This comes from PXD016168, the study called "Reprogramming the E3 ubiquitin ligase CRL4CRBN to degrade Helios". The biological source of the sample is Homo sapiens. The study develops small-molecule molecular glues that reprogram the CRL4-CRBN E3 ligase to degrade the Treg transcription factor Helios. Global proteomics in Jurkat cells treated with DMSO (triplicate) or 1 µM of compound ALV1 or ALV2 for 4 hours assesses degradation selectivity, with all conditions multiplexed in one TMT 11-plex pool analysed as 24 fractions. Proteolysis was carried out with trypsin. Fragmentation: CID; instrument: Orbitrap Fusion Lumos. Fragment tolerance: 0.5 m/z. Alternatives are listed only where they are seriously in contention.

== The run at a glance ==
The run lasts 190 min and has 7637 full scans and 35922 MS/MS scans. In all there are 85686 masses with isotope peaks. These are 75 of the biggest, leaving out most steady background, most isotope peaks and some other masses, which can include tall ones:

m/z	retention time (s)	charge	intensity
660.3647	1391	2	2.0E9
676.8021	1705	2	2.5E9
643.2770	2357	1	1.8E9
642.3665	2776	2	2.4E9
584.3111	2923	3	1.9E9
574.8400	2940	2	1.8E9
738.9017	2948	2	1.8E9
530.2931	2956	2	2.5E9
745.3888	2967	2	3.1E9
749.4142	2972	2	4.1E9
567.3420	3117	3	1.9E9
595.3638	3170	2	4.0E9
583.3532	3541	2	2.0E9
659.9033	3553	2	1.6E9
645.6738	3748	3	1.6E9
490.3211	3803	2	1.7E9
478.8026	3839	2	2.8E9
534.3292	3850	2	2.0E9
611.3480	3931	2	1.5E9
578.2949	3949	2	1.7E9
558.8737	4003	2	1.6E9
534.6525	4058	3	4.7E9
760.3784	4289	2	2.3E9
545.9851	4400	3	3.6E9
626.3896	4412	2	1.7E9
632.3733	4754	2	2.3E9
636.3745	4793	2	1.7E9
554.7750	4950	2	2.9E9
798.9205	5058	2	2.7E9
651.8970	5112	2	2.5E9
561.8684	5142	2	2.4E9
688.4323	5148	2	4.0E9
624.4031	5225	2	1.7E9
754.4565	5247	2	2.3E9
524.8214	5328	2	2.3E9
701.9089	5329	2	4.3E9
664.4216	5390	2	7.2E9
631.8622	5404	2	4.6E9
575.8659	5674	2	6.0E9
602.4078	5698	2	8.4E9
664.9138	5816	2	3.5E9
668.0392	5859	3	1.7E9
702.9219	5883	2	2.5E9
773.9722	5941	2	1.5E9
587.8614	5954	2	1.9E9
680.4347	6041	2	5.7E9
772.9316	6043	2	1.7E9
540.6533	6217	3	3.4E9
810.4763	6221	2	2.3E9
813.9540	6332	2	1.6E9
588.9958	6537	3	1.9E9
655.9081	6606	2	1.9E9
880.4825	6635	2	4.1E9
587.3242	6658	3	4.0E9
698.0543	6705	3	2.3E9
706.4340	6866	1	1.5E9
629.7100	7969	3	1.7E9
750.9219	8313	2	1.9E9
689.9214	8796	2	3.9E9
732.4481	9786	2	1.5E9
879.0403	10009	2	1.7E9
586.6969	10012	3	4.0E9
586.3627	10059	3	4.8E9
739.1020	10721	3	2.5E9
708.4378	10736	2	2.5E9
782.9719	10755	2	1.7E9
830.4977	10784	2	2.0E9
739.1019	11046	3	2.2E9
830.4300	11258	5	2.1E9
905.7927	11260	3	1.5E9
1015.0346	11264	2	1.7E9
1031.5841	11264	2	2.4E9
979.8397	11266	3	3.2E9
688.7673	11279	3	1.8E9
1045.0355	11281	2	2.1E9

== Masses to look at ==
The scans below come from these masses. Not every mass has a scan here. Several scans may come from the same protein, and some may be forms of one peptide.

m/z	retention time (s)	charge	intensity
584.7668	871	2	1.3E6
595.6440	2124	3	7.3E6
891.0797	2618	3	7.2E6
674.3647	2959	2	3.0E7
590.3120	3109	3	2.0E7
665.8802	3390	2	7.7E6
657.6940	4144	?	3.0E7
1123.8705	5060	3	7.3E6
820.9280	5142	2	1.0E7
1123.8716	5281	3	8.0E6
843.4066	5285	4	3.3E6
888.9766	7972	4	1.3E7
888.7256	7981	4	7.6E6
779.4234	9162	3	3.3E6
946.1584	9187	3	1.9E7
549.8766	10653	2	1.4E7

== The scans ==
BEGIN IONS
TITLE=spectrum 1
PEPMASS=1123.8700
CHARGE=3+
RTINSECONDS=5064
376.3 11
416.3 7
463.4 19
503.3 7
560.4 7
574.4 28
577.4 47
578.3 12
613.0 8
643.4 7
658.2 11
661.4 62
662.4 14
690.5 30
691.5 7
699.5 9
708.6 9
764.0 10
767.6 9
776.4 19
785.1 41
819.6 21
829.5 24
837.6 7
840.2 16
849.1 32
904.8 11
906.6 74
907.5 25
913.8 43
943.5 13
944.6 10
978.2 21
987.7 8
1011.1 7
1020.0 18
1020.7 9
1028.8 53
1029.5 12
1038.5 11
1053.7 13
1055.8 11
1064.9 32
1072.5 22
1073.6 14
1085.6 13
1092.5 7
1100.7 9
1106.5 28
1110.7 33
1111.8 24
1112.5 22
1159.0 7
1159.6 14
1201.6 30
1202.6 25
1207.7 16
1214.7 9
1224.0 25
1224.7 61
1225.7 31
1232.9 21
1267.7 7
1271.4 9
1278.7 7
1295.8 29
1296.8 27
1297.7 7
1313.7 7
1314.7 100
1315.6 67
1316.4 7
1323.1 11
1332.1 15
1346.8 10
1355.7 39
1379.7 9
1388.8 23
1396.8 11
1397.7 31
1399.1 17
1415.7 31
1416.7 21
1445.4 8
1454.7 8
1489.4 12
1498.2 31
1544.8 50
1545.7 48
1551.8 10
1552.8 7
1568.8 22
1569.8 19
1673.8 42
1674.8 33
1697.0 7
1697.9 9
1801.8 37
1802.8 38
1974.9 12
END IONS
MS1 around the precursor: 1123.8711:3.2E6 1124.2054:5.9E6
Identified fragments:
376.3: y1
463.4: y2
577.4: y3
690.5: y4
819.6: y5
906.6: y6
1053.7: y7
1110.7: y8
1224.7: y9
613.0: y9++
1295.8: y10
1396.8: y11
1568.8: y13
785.1: y13++
1697.0: y14
849.1: y14++
913.8: y15++
978.2: y16++
1028.8: y17++
1271.4: y21++
1399.1: y24++
416.3: b2
503.3: b3
574.4: b4
661.4: b5
829.5: b7
943.5: b8
1072.5: b9
1201.6: b10
1314.7: b11
1415.7: b12
1544.8: b13
1673.8: b14
837.6: b14++
1801.8: b15
987.7: b17++
1159.0: b21++
1232.9: b22++
1498.2: b27++
560.4: y3-NH3
1092.5: y8-H2O
1207.7: y9-NH3
1278.7: y10-NH3
1379.7: y11-NH3
1551.8: y13-NH3
643.4: b5-H2O
1445.4: b26-H2O++
578.3: y3 iso1
662.4: b5 iso1
691.5: y4 iso1
907.5: y6 iso1
1111.8: y8 iso1
1202.6: b10 iso1
1225.7: y9 iso1
1296.8: y10 iso1
1315.6: b11 iso1
1416.7: b12 iso1
1545.7: b13 iso1
1552.8: y13-NH3 iso1
1569.8: y13 iso1
1674.8: b14 iso1
1697.9: y14 iso1
1802.8: b15 iso1
Call: [+229.1629]-GESASPANEEITEEQN[+0.9840]GTANGFSEINSK[+229.1629] (tentative) / [+229.1629]-GESASPANEEITEEQNGTAN[+0.9840]GFSEINSK[+229.1629] (speculative)
Positional isomers that this scan does not fully resolve.
Protein: Polycomb protein SUZ12 (SUZ12, Q15022), if the peptide is right

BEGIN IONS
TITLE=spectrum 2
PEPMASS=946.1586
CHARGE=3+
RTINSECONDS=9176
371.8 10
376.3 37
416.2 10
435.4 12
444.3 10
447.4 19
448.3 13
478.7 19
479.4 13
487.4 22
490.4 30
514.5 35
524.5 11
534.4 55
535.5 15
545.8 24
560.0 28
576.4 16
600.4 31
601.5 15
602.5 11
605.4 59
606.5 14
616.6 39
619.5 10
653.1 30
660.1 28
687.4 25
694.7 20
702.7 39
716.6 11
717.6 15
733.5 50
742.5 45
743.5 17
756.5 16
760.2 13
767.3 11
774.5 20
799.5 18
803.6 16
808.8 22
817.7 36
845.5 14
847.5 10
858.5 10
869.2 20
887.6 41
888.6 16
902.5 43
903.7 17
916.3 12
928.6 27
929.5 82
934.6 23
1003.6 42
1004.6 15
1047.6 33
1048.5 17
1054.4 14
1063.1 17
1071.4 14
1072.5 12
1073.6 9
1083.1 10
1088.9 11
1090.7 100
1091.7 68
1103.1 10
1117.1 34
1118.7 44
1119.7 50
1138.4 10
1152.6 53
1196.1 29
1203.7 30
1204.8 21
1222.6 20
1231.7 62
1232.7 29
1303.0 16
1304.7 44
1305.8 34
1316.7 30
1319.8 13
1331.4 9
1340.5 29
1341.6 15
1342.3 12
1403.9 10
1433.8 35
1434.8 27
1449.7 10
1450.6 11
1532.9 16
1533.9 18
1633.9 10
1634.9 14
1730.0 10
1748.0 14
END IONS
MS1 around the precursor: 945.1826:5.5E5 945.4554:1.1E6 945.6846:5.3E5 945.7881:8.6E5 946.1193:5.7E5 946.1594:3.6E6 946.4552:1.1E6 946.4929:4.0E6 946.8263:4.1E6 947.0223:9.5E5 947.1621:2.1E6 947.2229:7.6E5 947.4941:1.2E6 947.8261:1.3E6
Identified fragments:
376.3: y1
447.4: y2
534.4: y3
605.4: y4
742.5: y5
371.8: y5++
902.5: y6
1003.6: y7
1090.7: y8
1203.7: y9
1304.7: y10
653.1: y10++
1403.9: y11
702.7: y11++
760.2: y12++
803.6: y13++
487.4: b3
600.4: b4
687.4: b5
774.5: b6
887.6: b7
1047.6: b8
1118.7: b9
1231.7: b10
660.1: b11++
1433.8: b12
1532.9: b13
767.3: b13++
1633.9: b14
817.7: b14++
1152.6: b20++
756.5: b6-H2O
717.6: b12++ or y18+++
535.5: y3 iso1
601.5: b4 iso1
606.5: y4 iso1
743.5: y5 iso1
888.6: b7 iso1
903.7: y6 iso1
1004.6: y7 iso1
1048.5: b8 iso1
1091.7: y8 iso1
1204.8: y9 iso1
1232.7: b10 iso1
1305.8: y10 iso1
1434.8: b12 iso1
1533.9: b13 iso1
Call: [+229.1629]-GEALSSLC[+57.0215]ALSDVTISTC[+57.0215]HASAK[+229.1629] (firm)
Protein: Mismatch repair endonuclease PMS2 (PMS2, P54278)

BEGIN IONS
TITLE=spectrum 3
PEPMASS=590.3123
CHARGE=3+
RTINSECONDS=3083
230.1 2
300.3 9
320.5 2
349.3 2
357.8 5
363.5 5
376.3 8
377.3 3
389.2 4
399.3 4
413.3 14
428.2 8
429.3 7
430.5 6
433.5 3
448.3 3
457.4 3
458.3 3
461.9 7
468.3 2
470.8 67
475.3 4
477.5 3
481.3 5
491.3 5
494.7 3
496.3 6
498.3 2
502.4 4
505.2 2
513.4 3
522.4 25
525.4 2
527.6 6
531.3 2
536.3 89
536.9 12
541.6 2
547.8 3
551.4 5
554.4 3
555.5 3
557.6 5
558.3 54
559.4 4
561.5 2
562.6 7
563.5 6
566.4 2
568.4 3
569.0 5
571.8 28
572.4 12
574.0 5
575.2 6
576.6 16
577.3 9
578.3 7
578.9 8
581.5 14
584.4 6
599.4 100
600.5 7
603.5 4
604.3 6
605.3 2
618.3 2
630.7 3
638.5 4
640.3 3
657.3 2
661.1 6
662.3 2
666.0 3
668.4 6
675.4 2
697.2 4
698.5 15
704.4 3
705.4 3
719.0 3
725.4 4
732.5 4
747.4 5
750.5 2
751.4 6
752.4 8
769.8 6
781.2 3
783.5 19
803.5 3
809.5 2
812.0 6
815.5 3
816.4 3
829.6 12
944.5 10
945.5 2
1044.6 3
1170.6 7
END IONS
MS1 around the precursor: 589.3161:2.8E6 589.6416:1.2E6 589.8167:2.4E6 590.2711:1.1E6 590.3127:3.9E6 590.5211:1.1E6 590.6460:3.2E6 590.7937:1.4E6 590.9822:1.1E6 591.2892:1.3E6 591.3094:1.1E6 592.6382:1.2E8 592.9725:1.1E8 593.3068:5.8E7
Identified fragments:
389.2: y3
502.4: y4
599.4: y5
300.3: y5++
698.5: y6
829.6: y7
944.5: y8
496.3: b2
640.3: b4
413.3: b6++
470.8: b7++
536.3: b8++
1170.6: b9
581.5: y5-H2O
468.3: a2
525.4: a3
600.5: y5 iso1
945.5: y8 iso1
Call: [+229.1629]-EHGSGQDMVPILTR (firm)
Protein: DDB1- and CUL4-associated factor 1 (DCAF1, Q9Y4B6)

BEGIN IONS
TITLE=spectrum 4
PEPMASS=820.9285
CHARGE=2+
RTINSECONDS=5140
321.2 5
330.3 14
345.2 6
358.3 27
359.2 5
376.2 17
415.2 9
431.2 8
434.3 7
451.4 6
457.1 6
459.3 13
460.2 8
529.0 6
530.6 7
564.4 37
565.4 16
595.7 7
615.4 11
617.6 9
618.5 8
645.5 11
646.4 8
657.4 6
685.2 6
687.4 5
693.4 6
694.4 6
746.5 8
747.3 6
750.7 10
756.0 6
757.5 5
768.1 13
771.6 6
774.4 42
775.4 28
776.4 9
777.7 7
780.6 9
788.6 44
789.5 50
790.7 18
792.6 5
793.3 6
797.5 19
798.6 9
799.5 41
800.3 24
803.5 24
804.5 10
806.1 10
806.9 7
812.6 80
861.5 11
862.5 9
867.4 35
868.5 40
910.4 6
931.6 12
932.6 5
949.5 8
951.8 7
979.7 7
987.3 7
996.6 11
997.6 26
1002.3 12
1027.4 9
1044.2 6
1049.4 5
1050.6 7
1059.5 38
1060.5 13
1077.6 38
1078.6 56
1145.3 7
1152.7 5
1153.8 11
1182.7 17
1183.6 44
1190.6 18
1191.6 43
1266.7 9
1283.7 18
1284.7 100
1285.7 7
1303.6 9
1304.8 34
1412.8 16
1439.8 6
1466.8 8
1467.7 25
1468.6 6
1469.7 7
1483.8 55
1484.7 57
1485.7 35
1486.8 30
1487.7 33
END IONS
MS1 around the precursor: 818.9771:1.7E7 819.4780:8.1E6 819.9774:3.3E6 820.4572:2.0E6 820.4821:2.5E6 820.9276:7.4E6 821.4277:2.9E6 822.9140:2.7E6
Identified fragments:
451.4: y3
564.4: y4
693.4: y5
867.4: y7
996.6: y8
1182.7: y9
1283.7: y10
358.3: b1
459.3: b2
645.5: b3
774.4: b4
861.5: b5
1077.6: b7
1190.6: b8
1303.6: b9
1466.8: b10
321.2: y2-NH3
757.5: b4-NH3
1059.5: b7-H2O
330.3: a1
431.2: a2
746.5: a4
359.2: b1 iso1
565.4: y4 iso1
Call: [+229.1629]-QTWESSEILYR (firm)
Protein: PDZ domain-containing protein 8 (PDZD8, Q8NEN9)

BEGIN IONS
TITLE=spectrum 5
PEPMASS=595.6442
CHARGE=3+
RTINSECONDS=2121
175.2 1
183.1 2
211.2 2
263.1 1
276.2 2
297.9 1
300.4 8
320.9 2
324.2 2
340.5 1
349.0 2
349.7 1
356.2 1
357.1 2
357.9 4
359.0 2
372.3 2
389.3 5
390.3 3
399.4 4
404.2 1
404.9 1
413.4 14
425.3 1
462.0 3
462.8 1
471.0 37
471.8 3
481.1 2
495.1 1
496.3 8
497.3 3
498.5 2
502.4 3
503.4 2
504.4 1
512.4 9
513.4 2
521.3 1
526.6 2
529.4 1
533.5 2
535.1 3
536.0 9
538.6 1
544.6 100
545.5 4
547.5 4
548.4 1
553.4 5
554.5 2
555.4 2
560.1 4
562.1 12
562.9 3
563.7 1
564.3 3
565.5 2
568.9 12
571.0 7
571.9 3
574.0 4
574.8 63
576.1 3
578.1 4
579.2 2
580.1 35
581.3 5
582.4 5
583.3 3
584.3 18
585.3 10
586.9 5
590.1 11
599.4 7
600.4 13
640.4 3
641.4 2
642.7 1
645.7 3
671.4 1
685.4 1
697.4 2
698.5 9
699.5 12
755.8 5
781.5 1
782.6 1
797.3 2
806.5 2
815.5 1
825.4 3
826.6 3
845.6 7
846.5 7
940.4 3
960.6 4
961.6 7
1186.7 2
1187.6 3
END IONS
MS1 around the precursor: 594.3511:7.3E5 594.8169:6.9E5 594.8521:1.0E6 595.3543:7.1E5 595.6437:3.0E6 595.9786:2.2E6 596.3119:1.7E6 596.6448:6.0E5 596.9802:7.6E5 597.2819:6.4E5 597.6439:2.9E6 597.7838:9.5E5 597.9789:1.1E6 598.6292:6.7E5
Relative to scan 3, the neutral mass is about 16.00 Da heavier. Shared peaks include that scan's b4, b6++, b7++, y3, y4, y5, y5++ and y6. Shifted by that mass: scan 3's y7 to 845.6, y8 to 960.6.
Identified fragments:
276.2: y2
389.3: y3
502.4: y4
599.4: y5
300.4: y5++
698.5: y6
845.6: y7
960.6: y8
496.3: b2
553.4: b3
640.4: b4
697.4: b5
825.4: b6
413.4: b6++
940.4: b7
471.0: b7++
372.3: y3-NH3
582.4: y5-NH3
536.0: y9-H2O++ or b8-NH3++
544.6: b8++ or y9++
590.1: prec-H2O+++
497.3: b2 iso1
554.5: b3 iso1
641.4: b4 iso1
Call: [+229.1629]-EHGSGQDM[+15.9949]VPILTR (firm)
Protein: DDB1- and CUL4-associated factor 1 (DCAF1, Q9Y4B6)

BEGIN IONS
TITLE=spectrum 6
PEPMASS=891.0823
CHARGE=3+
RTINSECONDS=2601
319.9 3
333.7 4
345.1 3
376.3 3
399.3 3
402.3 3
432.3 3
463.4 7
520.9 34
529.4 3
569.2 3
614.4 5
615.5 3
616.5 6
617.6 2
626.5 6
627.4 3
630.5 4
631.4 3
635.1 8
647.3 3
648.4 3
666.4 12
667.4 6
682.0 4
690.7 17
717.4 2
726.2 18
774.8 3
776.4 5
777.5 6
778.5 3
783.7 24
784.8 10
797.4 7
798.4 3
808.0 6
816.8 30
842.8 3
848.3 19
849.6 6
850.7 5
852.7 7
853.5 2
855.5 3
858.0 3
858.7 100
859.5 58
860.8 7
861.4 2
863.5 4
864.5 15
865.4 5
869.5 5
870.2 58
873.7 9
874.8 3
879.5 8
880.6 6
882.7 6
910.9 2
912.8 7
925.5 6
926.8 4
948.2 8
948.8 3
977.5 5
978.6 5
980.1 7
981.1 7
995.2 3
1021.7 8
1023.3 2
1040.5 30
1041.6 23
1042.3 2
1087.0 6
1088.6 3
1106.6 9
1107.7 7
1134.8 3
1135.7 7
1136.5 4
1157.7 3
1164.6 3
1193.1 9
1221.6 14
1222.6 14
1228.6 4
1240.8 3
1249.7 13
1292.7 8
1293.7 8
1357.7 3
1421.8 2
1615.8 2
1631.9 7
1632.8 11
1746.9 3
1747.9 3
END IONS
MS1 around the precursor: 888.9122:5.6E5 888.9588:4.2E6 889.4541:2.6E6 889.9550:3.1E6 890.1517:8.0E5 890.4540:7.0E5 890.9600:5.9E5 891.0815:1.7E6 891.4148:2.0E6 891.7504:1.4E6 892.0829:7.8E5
Identified fragments:
630.5: y5
777.5: y6
977.5: y8
1106.6: y9
1221.6: y10
1292.7: y11
1631.9: y14
816.8: y14++
1746.9: y15
873.7: y15++
432.3: b2
666.4: b4
333.7: b4++
797.4: b5
925.5: b6
1040.5: b7
520.9: b7++
690.7: b10++
726.2: b11++
783.7: b12++
948.2: b15++
1088.6: y9-H2O
648.4: b4-H2O
848.3: b13++ or y7
667.4: b4 iso1
778.5: y6 iso1
798.4: b5 iso1
1041.6: b7 iso1
1107.7: y9 iso1
1747.9: y15 iso1
Call: [+229.1629]-DSPHMQDPNQADEEAM[+15.9949]TQIIR (firm)
Protein: Nuclear transcription factor Y subunit alpha (NFYA, P23511)

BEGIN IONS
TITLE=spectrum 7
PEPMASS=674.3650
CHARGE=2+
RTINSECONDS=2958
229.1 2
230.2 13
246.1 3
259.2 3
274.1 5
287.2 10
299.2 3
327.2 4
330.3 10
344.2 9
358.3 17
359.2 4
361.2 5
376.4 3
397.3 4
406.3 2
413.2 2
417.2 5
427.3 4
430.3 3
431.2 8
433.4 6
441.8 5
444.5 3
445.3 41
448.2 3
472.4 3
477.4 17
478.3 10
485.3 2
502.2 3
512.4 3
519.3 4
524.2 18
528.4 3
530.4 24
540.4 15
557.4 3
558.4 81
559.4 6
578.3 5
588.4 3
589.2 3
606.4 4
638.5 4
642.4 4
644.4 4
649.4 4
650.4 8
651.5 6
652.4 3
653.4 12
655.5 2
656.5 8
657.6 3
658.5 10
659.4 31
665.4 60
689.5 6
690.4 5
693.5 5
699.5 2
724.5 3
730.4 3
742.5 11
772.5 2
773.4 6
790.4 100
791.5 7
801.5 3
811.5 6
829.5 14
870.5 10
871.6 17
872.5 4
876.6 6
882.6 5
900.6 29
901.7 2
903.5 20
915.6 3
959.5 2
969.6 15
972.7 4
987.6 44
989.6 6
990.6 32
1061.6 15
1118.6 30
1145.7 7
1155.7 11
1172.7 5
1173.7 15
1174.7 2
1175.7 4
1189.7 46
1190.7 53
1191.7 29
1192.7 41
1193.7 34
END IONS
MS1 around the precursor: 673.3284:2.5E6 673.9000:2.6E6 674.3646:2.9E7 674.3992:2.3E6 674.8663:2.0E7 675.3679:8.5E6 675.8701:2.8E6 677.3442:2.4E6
Identified fragments:
361.2: y2
448.2: y3
519.3: y4
606.4: y5
693.5: y6
790.4: y7
903.5: y8
990.6: y9
1061.6: y10
287.2: b1
358.3: b2
445.3: b3
558.4: b4
655.5: b5
742.5: b6
829.5: b7
900.6: b8
987.6: b9
1173.7: b10
344.2: y2-NH3
430.3: y3-H2O
588.4: y5-H2O
772.5: y7-H2O
427.3: b3-H2O
540.4: b4-H2O
724.5: b6-H2O
811.5: b7-H2O
882.6: b8-H2O
969.6: b9-H2O
1155.7: b10-H2O
259.2: a1
330.3: a2
417.2: a3
530.4: a4
801.5: a7
1145.7: a10
665.4: prec-H2O++
359.2: b2 iso1
559.4: b4 iso1
791.5: y7 iso1
901.7: b8 iso1
1174.7: b10 iso1
Call: [+229.1629]-GASLPSSASWR (firm)
Protein: Speckle targeted PIP5K1A-regulated poly(A) polymerase (TUT1, Q9H6E5)

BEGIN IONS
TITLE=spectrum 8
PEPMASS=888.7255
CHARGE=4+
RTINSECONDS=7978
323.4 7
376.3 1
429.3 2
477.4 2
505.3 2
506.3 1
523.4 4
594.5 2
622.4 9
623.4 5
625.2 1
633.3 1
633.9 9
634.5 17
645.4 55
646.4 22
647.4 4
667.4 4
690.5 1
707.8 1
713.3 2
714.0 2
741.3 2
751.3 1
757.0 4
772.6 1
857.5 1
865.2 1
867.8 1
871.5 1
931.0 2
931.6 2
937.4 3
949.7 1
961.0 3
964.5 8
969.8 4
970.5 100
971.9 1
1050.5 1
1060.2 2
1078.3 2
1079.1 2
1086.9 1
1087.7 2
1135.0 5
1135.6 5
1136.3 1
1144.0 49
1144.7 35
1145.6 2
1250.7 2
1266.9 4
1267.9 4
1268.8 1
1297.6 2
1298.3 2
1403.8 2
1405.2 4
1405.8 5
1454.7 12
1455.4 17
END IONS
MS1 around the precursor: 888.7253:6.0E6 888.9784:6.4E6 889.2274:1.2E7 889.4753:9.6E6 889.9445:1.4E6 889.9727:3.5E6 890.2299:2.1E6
Identified fragments:
645.4: y4
323.4: y4++
1266.9: y10
1405.2: b25++
1454.7: b26++
622.4: b4-H2O
970.5: a7
1144.0: b20++ or y20++
623.4: b4-H2O iso1
646.4: y4 iso1
1267.9: y10 iso1
Call: [+229.1629]-DSAHLMNGPISQTTSQTSSIPPLSQVPATK[+229.1629] (good)
Protein: La-related protein 4B (LARP4B, Q92615)

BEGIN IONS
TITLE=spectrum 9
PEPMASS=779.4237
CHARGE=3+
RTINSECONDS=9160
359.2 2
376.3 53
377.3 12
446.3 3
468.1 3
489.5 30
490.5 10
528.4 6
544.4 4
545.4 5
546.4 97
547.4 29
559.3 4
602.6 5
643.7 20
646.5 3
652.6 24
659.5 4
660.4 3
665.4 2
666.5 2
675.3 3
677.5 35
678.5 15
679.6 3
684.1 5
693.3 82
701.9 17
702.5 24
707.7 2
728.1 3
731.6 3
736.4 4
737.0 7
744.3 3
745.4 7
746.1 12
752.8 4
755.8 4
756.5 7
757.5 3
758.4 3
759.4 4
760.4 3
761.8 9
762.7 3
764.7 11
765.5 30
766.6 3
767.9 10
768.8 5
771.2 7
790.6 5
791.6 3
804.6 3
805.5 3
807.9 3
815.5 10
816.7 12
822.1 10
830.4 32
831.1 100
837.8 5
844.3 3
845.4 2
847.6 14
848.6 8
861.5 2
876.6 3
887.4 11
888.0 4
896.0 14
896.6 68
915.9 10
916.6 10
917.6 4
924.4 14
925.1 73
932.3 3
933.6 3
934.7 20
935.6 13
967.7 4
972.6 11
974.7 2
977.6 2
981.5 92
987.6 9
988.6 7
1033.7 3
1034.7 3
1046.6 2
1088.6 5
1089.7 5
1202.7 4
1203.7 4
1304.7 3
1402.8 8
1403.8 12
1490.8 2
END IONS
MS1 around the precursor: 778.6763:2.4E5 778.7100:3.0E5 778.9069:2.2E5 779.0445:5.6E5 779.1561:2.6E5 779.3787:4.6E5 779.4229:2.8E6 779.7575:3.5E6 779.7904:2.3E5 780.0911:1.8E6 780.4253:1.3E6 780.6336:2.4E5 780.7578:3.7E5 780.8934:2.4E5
Identified fragments:
376.3: y1
489.5: y2
546.4: y3
677.5: y4
790.6: y5
847.6: y6
934.7: y7
1033.7: y8
761.8: y13++
359.2: b1
544.4: b4
815.5: b7
916.6: b8
987.6: b9
1088.6: b10
1202.7: b11
652.6: b12++
1402.8: b13
701.9: b13++
745.4: b14++
830.4: b16++
896.0: b17++
924.4: b18++
528.4: y3-H2O
377.3: y1 iso1
490.5: y2 iso1
547.4: y3 iso1
678.5: y4 iso1
791.6: y5 iso1
848.6: y6 iso1
917.6: b8 iso1
935.6: y7 iso1
988.6: b9 iso1
Call: [+229.1629]-EGGAN[+0.9840]GVTATNTVSGLMGLK[+229.1629] (good)
Protein: Dihydropyrimidine dehydrogenase [NADP(+)] (DPYD, Q12882)

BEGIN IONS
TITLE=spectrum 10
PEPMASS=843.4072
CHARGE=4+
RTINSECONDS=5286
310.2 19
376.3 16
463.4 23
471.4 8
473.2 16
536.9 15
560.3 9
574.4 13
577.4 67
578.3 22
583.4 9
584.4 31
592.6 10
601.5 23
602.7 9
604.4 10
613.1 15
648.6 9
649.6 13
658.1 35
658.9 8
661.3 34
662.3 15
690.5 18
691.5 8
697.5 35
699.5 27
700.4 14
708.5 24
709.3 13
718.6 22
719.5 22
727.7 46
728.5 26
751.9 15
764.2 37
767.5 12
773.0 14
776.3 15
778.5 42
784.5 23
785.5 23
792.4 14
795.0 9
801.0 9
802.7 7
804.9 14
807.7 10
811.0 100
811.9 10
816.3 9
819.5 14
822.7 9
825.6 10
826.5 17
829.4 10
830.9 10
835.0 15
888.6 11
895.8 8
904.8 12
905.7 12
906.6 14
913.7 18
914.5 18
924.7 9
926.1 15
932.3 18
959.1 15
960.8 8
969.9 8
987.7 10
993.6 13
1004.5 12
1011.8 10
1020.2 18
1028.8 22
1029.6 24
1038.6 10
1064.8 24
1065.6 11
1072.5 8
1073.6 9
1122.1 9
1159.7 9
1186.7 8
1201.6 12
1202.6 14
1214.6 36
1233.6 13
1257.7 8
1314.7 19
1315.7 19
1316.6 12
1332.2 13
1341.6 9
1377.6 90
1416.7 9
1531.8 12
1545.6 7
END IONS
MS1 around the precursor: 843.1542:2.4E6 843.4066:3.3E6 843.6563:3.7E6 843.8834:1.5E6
Identified fragments:
376.3: y1
463.4: y2
577.4: y3
690.5: y4
819.5: y5
906.6: y6
613.1: y9++
648.6: y10++
727.7: y12++
913.7: y15++
1028.8: y17++
574.4: b4
661.3: b5
829.4: b7
1072.5: b9
1201.6: b10
1314.7: b11
658.1: b11++
959.1: b16++
987.7: b17++
1073.6: b19++
802.7: y5-NH3
888.6: y6-H2O
578.3: y3 iso1
662.3: b5 iso1
691.5: y4 iso1
1315.7: b11 iso1
Call: [+229.1629]-GESASPANEEITEEQN[+0.9840]GTANGFSEINSK[+229.1629] isolated at M+1 (fair) / [+229.1629]-GESASPANEEITEEQNGTAN[+0.9840]GFSEINSK[+229.1629] isolated at M+1 (speculative) / [+229.1629]-GESASPANEEITEEQ[+0.9840]NGTANGFSEINSK[+229.1629] isolated at M+1 (speculative) / [+229.1629]-GESASPAN[+0.9840]EEITEEQNGTANGFSEINSK[+229.1629] isolated at M+1 (speculative)
Protein: Polycomb protein SUZ12 (SUZ12, Q15022)

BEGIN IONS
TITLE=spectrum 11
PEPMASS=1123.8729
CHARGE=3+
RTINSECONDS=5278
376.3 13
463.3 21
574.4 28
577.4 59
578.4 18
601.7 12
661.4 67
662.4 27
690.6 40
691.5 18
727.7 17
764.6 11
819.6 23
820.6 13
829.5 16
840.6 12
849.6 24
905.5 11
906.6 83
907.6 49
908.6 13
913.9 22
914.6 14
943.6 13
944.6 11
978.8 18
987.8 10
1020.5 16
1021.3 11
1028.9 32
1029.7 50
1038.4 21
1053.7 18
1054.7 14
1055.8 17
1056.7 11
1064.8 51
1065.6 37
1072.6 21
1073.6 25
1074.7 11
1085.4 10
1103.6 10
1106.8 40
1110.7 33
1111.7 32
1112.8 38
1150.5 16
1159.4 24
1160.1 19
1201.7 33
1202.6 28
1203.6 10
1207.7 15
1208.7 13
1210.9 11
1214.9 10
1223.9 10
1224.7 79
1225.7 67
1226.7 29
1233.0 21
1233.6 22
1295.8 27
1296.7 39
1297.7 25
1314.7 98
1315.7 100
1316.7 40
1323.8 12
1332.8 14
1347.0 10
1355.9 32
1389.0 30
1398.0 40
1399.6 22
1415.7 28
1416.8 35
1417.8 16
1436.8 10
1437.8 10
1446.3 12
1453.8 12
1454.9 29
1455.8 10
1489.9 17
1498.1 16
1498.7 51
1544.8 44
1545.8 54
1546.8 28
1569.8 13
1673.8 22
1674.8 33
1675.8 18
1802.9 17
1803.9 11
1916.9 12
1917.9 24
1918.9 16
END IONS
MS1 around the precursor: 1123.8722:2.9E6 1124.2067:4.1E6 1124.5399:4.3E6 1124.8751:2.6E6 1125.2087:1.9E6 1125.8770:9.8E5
Identified fragments:
376.3: y1
463.3: y2
577.4: y3
690.6: y4
819.6: y5
906.6: y6
1053.7: y7
1110.7: y8
1224.7: y9
1295.8: y10
1453.8: y12
1085.4: y18++
574.4: b4
661.4: b5
829.5: b7
943.6: b8
1072.6: b9
1201.7: b10
1314.7: b11
1415.7: b12
1544.8: b13
1673.8: b14
1916.9: b16
987.8: b17++
1038.4: b18++
1073.6: b19++
1159.4: b21++
1233.0: b22++
1207.7: y9-NH3
1436.8: y12-NH3
1296.7: b11-H2O
1064.8: b19-H2O++
1028.9: y17++ or b18-H2O++
578.4: y3 iso1
662.4: b5 iso1
691.5: y4 iso1
820.6: y5 iso1
907.6: y6 iso1
1054.7: y7 iso1
1202.6: b10 iso1
1208.7: y9-NH3 iso1
1225.7: y9 iso1
1315.7: b11 iso1
1437.8: y12-NH3 iso1
Call: [+229.1629]-GESASPANEEITEEQN[+0.9840]GTANGFSEINSK[+229.1629] (tentative) / [+229.1629]-GESASPANEEITEEQNGTAN[+0.9840]GFSEINSK[+229.1629] (speculative) / [+229.1629]-GESASPANEEITEEQ[+0.9840]NGTANGFSEINSK[+229.1629] (speculative) / [+229.1629]-GESASPAN[+0.9840]EEITEEQNGTANGFSEINSK[+229.1629] (speculative)
Positional isomers that this scan does not fully resolve.
Protein: Polycomb protein SUZ12 (SUZ12, Q15022)

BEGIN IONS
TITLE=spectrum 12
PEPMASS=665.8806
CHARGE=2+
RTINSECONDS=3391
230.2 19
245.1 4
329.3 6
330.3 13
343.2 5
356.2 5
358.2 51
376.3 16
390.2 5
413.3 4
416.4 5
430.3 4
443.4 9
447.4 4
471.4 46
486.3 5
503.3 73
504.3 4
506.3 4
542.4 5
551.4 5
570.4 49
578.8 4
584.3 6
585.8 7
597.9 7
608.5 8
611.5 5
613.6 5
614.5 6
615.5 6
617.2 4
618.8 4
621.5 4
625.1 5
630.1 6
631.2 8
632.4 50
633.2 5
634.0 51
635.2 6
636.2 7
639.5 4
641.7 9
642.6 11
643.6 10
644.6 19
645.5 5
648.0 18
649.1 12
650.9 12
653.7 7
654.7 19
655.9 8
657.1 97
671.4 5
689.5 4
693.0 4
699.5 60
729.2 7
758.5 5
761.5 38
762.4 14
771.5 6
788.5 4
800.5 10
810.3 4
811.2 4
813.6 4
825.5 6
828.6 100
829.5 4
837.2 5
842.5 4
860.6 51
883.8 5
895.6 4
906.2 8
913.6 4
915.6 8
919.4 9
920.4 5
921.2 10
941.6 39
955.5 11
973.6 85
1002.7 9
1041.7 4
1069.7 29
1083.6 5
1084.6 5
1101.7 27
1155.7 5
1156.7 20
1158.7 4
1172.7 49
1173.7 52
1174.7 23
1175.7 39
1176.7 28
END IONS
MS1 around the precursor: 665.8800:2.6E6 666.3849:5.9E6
Identified fragments:
390.2: y3
503.3: y4
632.4: y5
761.5: y6
860.6: y7
973.6: y8
358.2: b1
471.4: b2
570.4: b3
699.5: b4
828.6: b5
941.6: b6
1069.7: b7
1156.7: b8
486.3: y4-NH3
614.5: y5-H2O
615.5: y5-NH3
842.5: y7-H2O
955.5: y8-H2O
330.3: a1
443.4: a2
542.4: a3
800.5: a5
913.6: a6
1041.7: a7
657.1: prec-H2O++
504.3: y4 iso1
762.4: y6 iso1
829.5: b5 iso1
Call: [+229.1629]-QLVEELQSR (firm)
Protein: E3 ubiquitin-protein ligase MIB2 (MIB2, Q96AX9)

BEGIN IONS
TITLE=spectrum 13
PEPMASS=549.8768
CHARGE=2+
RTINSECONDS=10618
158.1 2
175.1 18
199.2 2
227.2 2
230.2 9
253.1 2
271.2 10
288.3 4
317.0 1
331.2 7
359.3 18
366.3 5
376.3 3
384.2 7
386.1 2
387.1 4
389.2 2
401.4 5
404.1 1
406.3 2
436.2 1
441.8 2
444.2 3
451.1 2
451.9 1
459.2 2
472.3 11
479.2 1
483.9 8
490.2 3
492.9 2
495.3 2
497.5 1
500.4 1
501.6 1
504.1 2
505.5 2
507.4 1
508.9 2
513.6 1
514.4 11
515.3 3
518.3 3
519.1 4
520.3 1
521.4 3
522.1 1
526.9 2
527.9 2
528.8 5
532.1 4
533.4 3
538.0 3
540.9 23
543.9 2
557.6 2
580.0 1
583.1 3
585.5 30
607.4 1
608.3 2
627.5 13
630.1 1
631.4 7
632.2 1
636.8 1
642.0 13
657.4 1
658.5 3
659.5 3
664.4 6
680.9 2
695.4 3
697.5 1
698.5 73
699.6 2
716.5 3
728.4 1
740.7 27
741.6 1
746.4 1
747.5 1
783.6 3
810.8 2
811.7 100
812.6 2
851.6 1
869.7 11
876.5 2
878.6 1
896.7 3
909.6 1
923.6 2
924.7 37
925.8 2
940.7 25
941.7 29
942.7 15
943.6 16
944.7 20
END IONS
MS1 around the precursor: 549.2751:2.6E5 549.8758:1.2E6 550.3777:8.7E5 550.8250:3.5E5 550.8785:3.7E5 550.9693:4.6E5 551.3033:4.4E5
Identified fragments:
175.1: y1
288.3: y2
401.4: y3
514.4: y4
627.5: y5
740.7: y6
359.3: b1
472.3: b2
585.5: b3
698.5: b4
811.7: b5
924.7: b6
271.2: y2-NH3
384.2: y3-NH3
331.2: a1
783.6: a5
896.7: a6
540.9: prec-H2O++
515.3: y4 iso1
699.6: b4 iso1
741.6: y6 iso1
812.6: b5 iso1
925.8: b6 iso1
Call: [+229.1629]-ELLLLIR (tentative) / [+229.1629]-EILILLR (speculative) / [+229.1629]-ELLLLLR (speculative)
These differ only by I and L, which have the same mass.
Protein: DDB1- and CUL4-associated factor 1 (DCAF1, Q9Y4B6) (or a close relative)

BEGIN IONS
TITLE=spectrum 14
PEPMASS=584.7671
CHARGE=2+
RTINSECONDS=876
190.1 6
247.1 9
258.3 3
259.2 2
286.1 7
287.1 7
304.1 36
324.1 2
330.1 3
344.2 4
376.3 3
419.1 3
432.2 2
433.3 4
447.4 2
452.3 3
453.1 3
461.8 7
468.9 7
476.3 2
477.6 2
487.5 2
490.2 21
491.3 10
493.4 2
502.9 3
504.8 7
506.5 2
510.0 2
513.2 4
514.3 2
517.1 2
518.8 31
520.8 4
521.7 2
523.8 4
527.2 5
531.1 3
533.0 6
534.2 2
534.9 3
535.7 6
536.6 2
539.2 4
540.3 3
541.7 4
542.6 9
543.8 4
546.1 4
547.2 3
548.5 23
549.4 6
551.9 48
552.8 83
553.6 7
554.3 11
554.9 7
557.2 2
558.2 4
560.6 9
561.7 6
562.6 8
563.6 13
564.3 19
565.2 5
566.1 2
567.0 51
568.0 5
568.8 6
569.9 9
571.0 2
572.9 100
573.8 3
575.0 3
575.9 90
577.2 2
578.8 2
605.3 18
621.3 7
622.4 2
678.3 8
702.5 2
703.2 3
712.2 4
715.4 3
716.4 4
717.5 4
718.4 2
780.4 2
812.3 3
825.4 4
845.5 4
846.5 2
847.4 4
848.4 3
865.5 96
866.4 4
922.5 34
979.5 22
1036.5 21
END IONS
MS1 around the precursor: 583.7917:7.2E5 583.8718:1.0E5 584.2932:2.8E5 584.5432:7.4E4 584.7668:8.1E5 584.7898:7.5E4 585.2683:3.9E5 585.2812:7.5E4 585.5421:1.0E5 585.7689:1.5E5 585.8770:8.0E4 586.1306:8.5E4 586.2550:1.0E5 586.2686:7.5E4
Identified fragments:
190.1: y2
247.1: y3
304.1: y4
564.3: y6
621.3: y7
678.3: y8
825.4: y9
344.2: b1
491.3: b2
605.3: b4
702.5: b5
865.5: b6
922.5: b7
979.5: b8
1036.5: b9
287.1: y4-NH3
847.4: b6-H2O
575.9: prec-H2O++
565.2: y6 iso1
622.4: y7 iso1
866.4: b6 iso1
Call: [+229.1629]-NM[+15.9949]GGPYGGGN (firm)
Protein: Heterogeneous nuclear ribonucleoproteins A2/B1 (HNRNPA2B1, P22626)

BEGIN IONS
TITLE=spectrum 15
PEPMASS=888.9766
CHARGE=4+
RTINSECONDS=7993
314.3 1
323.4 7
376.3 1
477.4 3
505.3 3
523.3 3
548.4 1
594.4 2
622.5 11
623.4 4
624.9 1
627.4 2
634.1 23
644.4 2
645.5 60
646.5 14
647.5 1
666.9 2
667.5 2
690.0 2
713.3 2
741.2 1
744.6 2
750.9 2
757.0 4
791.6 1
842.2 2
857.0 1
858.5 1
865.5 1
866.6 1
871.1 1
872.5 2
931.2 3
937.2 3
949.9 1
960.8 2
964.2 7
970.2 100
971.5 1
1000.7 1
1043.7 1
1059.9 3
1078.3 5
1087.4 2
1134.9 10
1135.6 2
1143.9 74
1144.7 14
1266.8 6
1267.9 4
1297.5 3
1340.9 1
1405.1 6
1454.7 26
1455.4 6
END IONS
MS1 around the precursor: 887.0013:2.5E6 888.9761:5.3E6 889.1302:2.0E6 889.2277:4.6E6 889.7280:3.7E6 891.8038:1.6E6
Identified fragments:
477.4: y2
645.5: y4
323.4: y4++
1266.8: y10
634.1: y10++
1143.9: b20++
1405.1: b25++
1454.7: b26++
622.5: b4-H2O
623.4: b4-H2O iso1
646.5: y4 iso1
1267.9: y10 iso1
Call: [+229.1629]-DSAHLMNGPISQ[+0.9840]TTSQTSSIPPLSQVPATK[+229.1629] (speculative) / [+229.1629]-DSAHLMN[+0.9840]GPISQTTSQTSSIPPLSQVPATK[+229.1629] (speculative) / [+229.1629]-DSAHLMNGPISQTTSQ[+0.9840]TSSIPPLSQVPATK[+229.1629] (speculative) / [+229.1629]-DSAHLMNGPISQTTSQTSSIPPLSQVPATK[+229.1629] isolated at M+1 (speculative)
The extra dalton could be deamidation or an isotope peak.
Protein: La-related protein 4B (LARP4B, Q92615)

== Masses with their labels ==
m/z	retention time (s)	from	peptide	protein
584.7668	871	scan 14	[+229.1629]-NM[+15.9949]GGPYGGGN	HNRNPA2B1
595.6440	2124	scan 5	[+229.1629]-EHGSGQDM[+15.9949]VPILTR	DCAF1
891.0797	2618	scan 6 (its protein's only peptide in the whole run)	[+229.1629]-DSPHMQDPNQADEEAM[+15.9949]TQIIR	NFYA (rests on one peptide)
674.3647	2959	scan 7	[+229.1629]-GASLPSSASWR	TUT1
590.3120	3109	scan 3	[+229.1629]-EHGSGQDMVPILTR	DCAF1
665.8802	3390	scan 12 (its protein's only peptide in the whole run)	[+229.1629]-QLVEELQSR	MIB2 (rests on one peptide)
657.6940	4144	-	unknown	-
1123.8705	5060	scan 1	[+229.1629]-GESASPANEEITEEQN[+0.9840]GTANGFSEINSK[+229.1629] (uncertain)	SUZ12, if the peptide is right
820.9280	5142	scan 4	[+229.1629]-QTWESSEILYR	PDZD8
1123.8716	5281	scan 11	[+229.1629]-GESASPANEEITEEQN[+0.9840]GTANGFSEINSK[+229.1629] (site uncertain)	SUZ12
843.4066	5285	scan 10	[+229.1629]-GESASPANEEITEEQN[+0.9840]GTANGFSEINSK[+229.1629] isolated at M+1 (uncertain)	SUZ12
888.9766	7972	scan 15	[+229.1629]-DSAHLMNGPISQ[+0.9840]TTSQTSSIPPLSQVPATK[+229.1629] (uncertain)	LARP4B
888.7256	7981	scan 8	[+229.1629]-DSAHLMNGPISQTTSQTSSIPPLSQVPATK[+229.1629]	LARP4B
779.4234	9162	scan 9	[+229.1629]-EGGAN[+0.9840]GVTATNTVSGLMGLK[+229.1629]	DPYD
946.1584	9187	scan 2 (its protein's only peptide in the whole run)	[+229.1629]-GEALSSLC[+57.0215]ALSDVTISTC[+57.0215]HASAK[+229.1629]	PMS2 (rests on one peptide)
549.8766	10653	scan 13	[+229.1629]-ELLLLIR (I or L uncertain)	DCAF1 (or a close relative)

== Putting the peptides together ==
- Scans 3, 5 and 13: 2 peptides of DDB1- and CUL4-associated factor 1 (DCAF1, Q9Y4B6). These scans cover residues 24-37 and 849-855 of its 1507 residues. 1 of the peptides could also come from a close relative.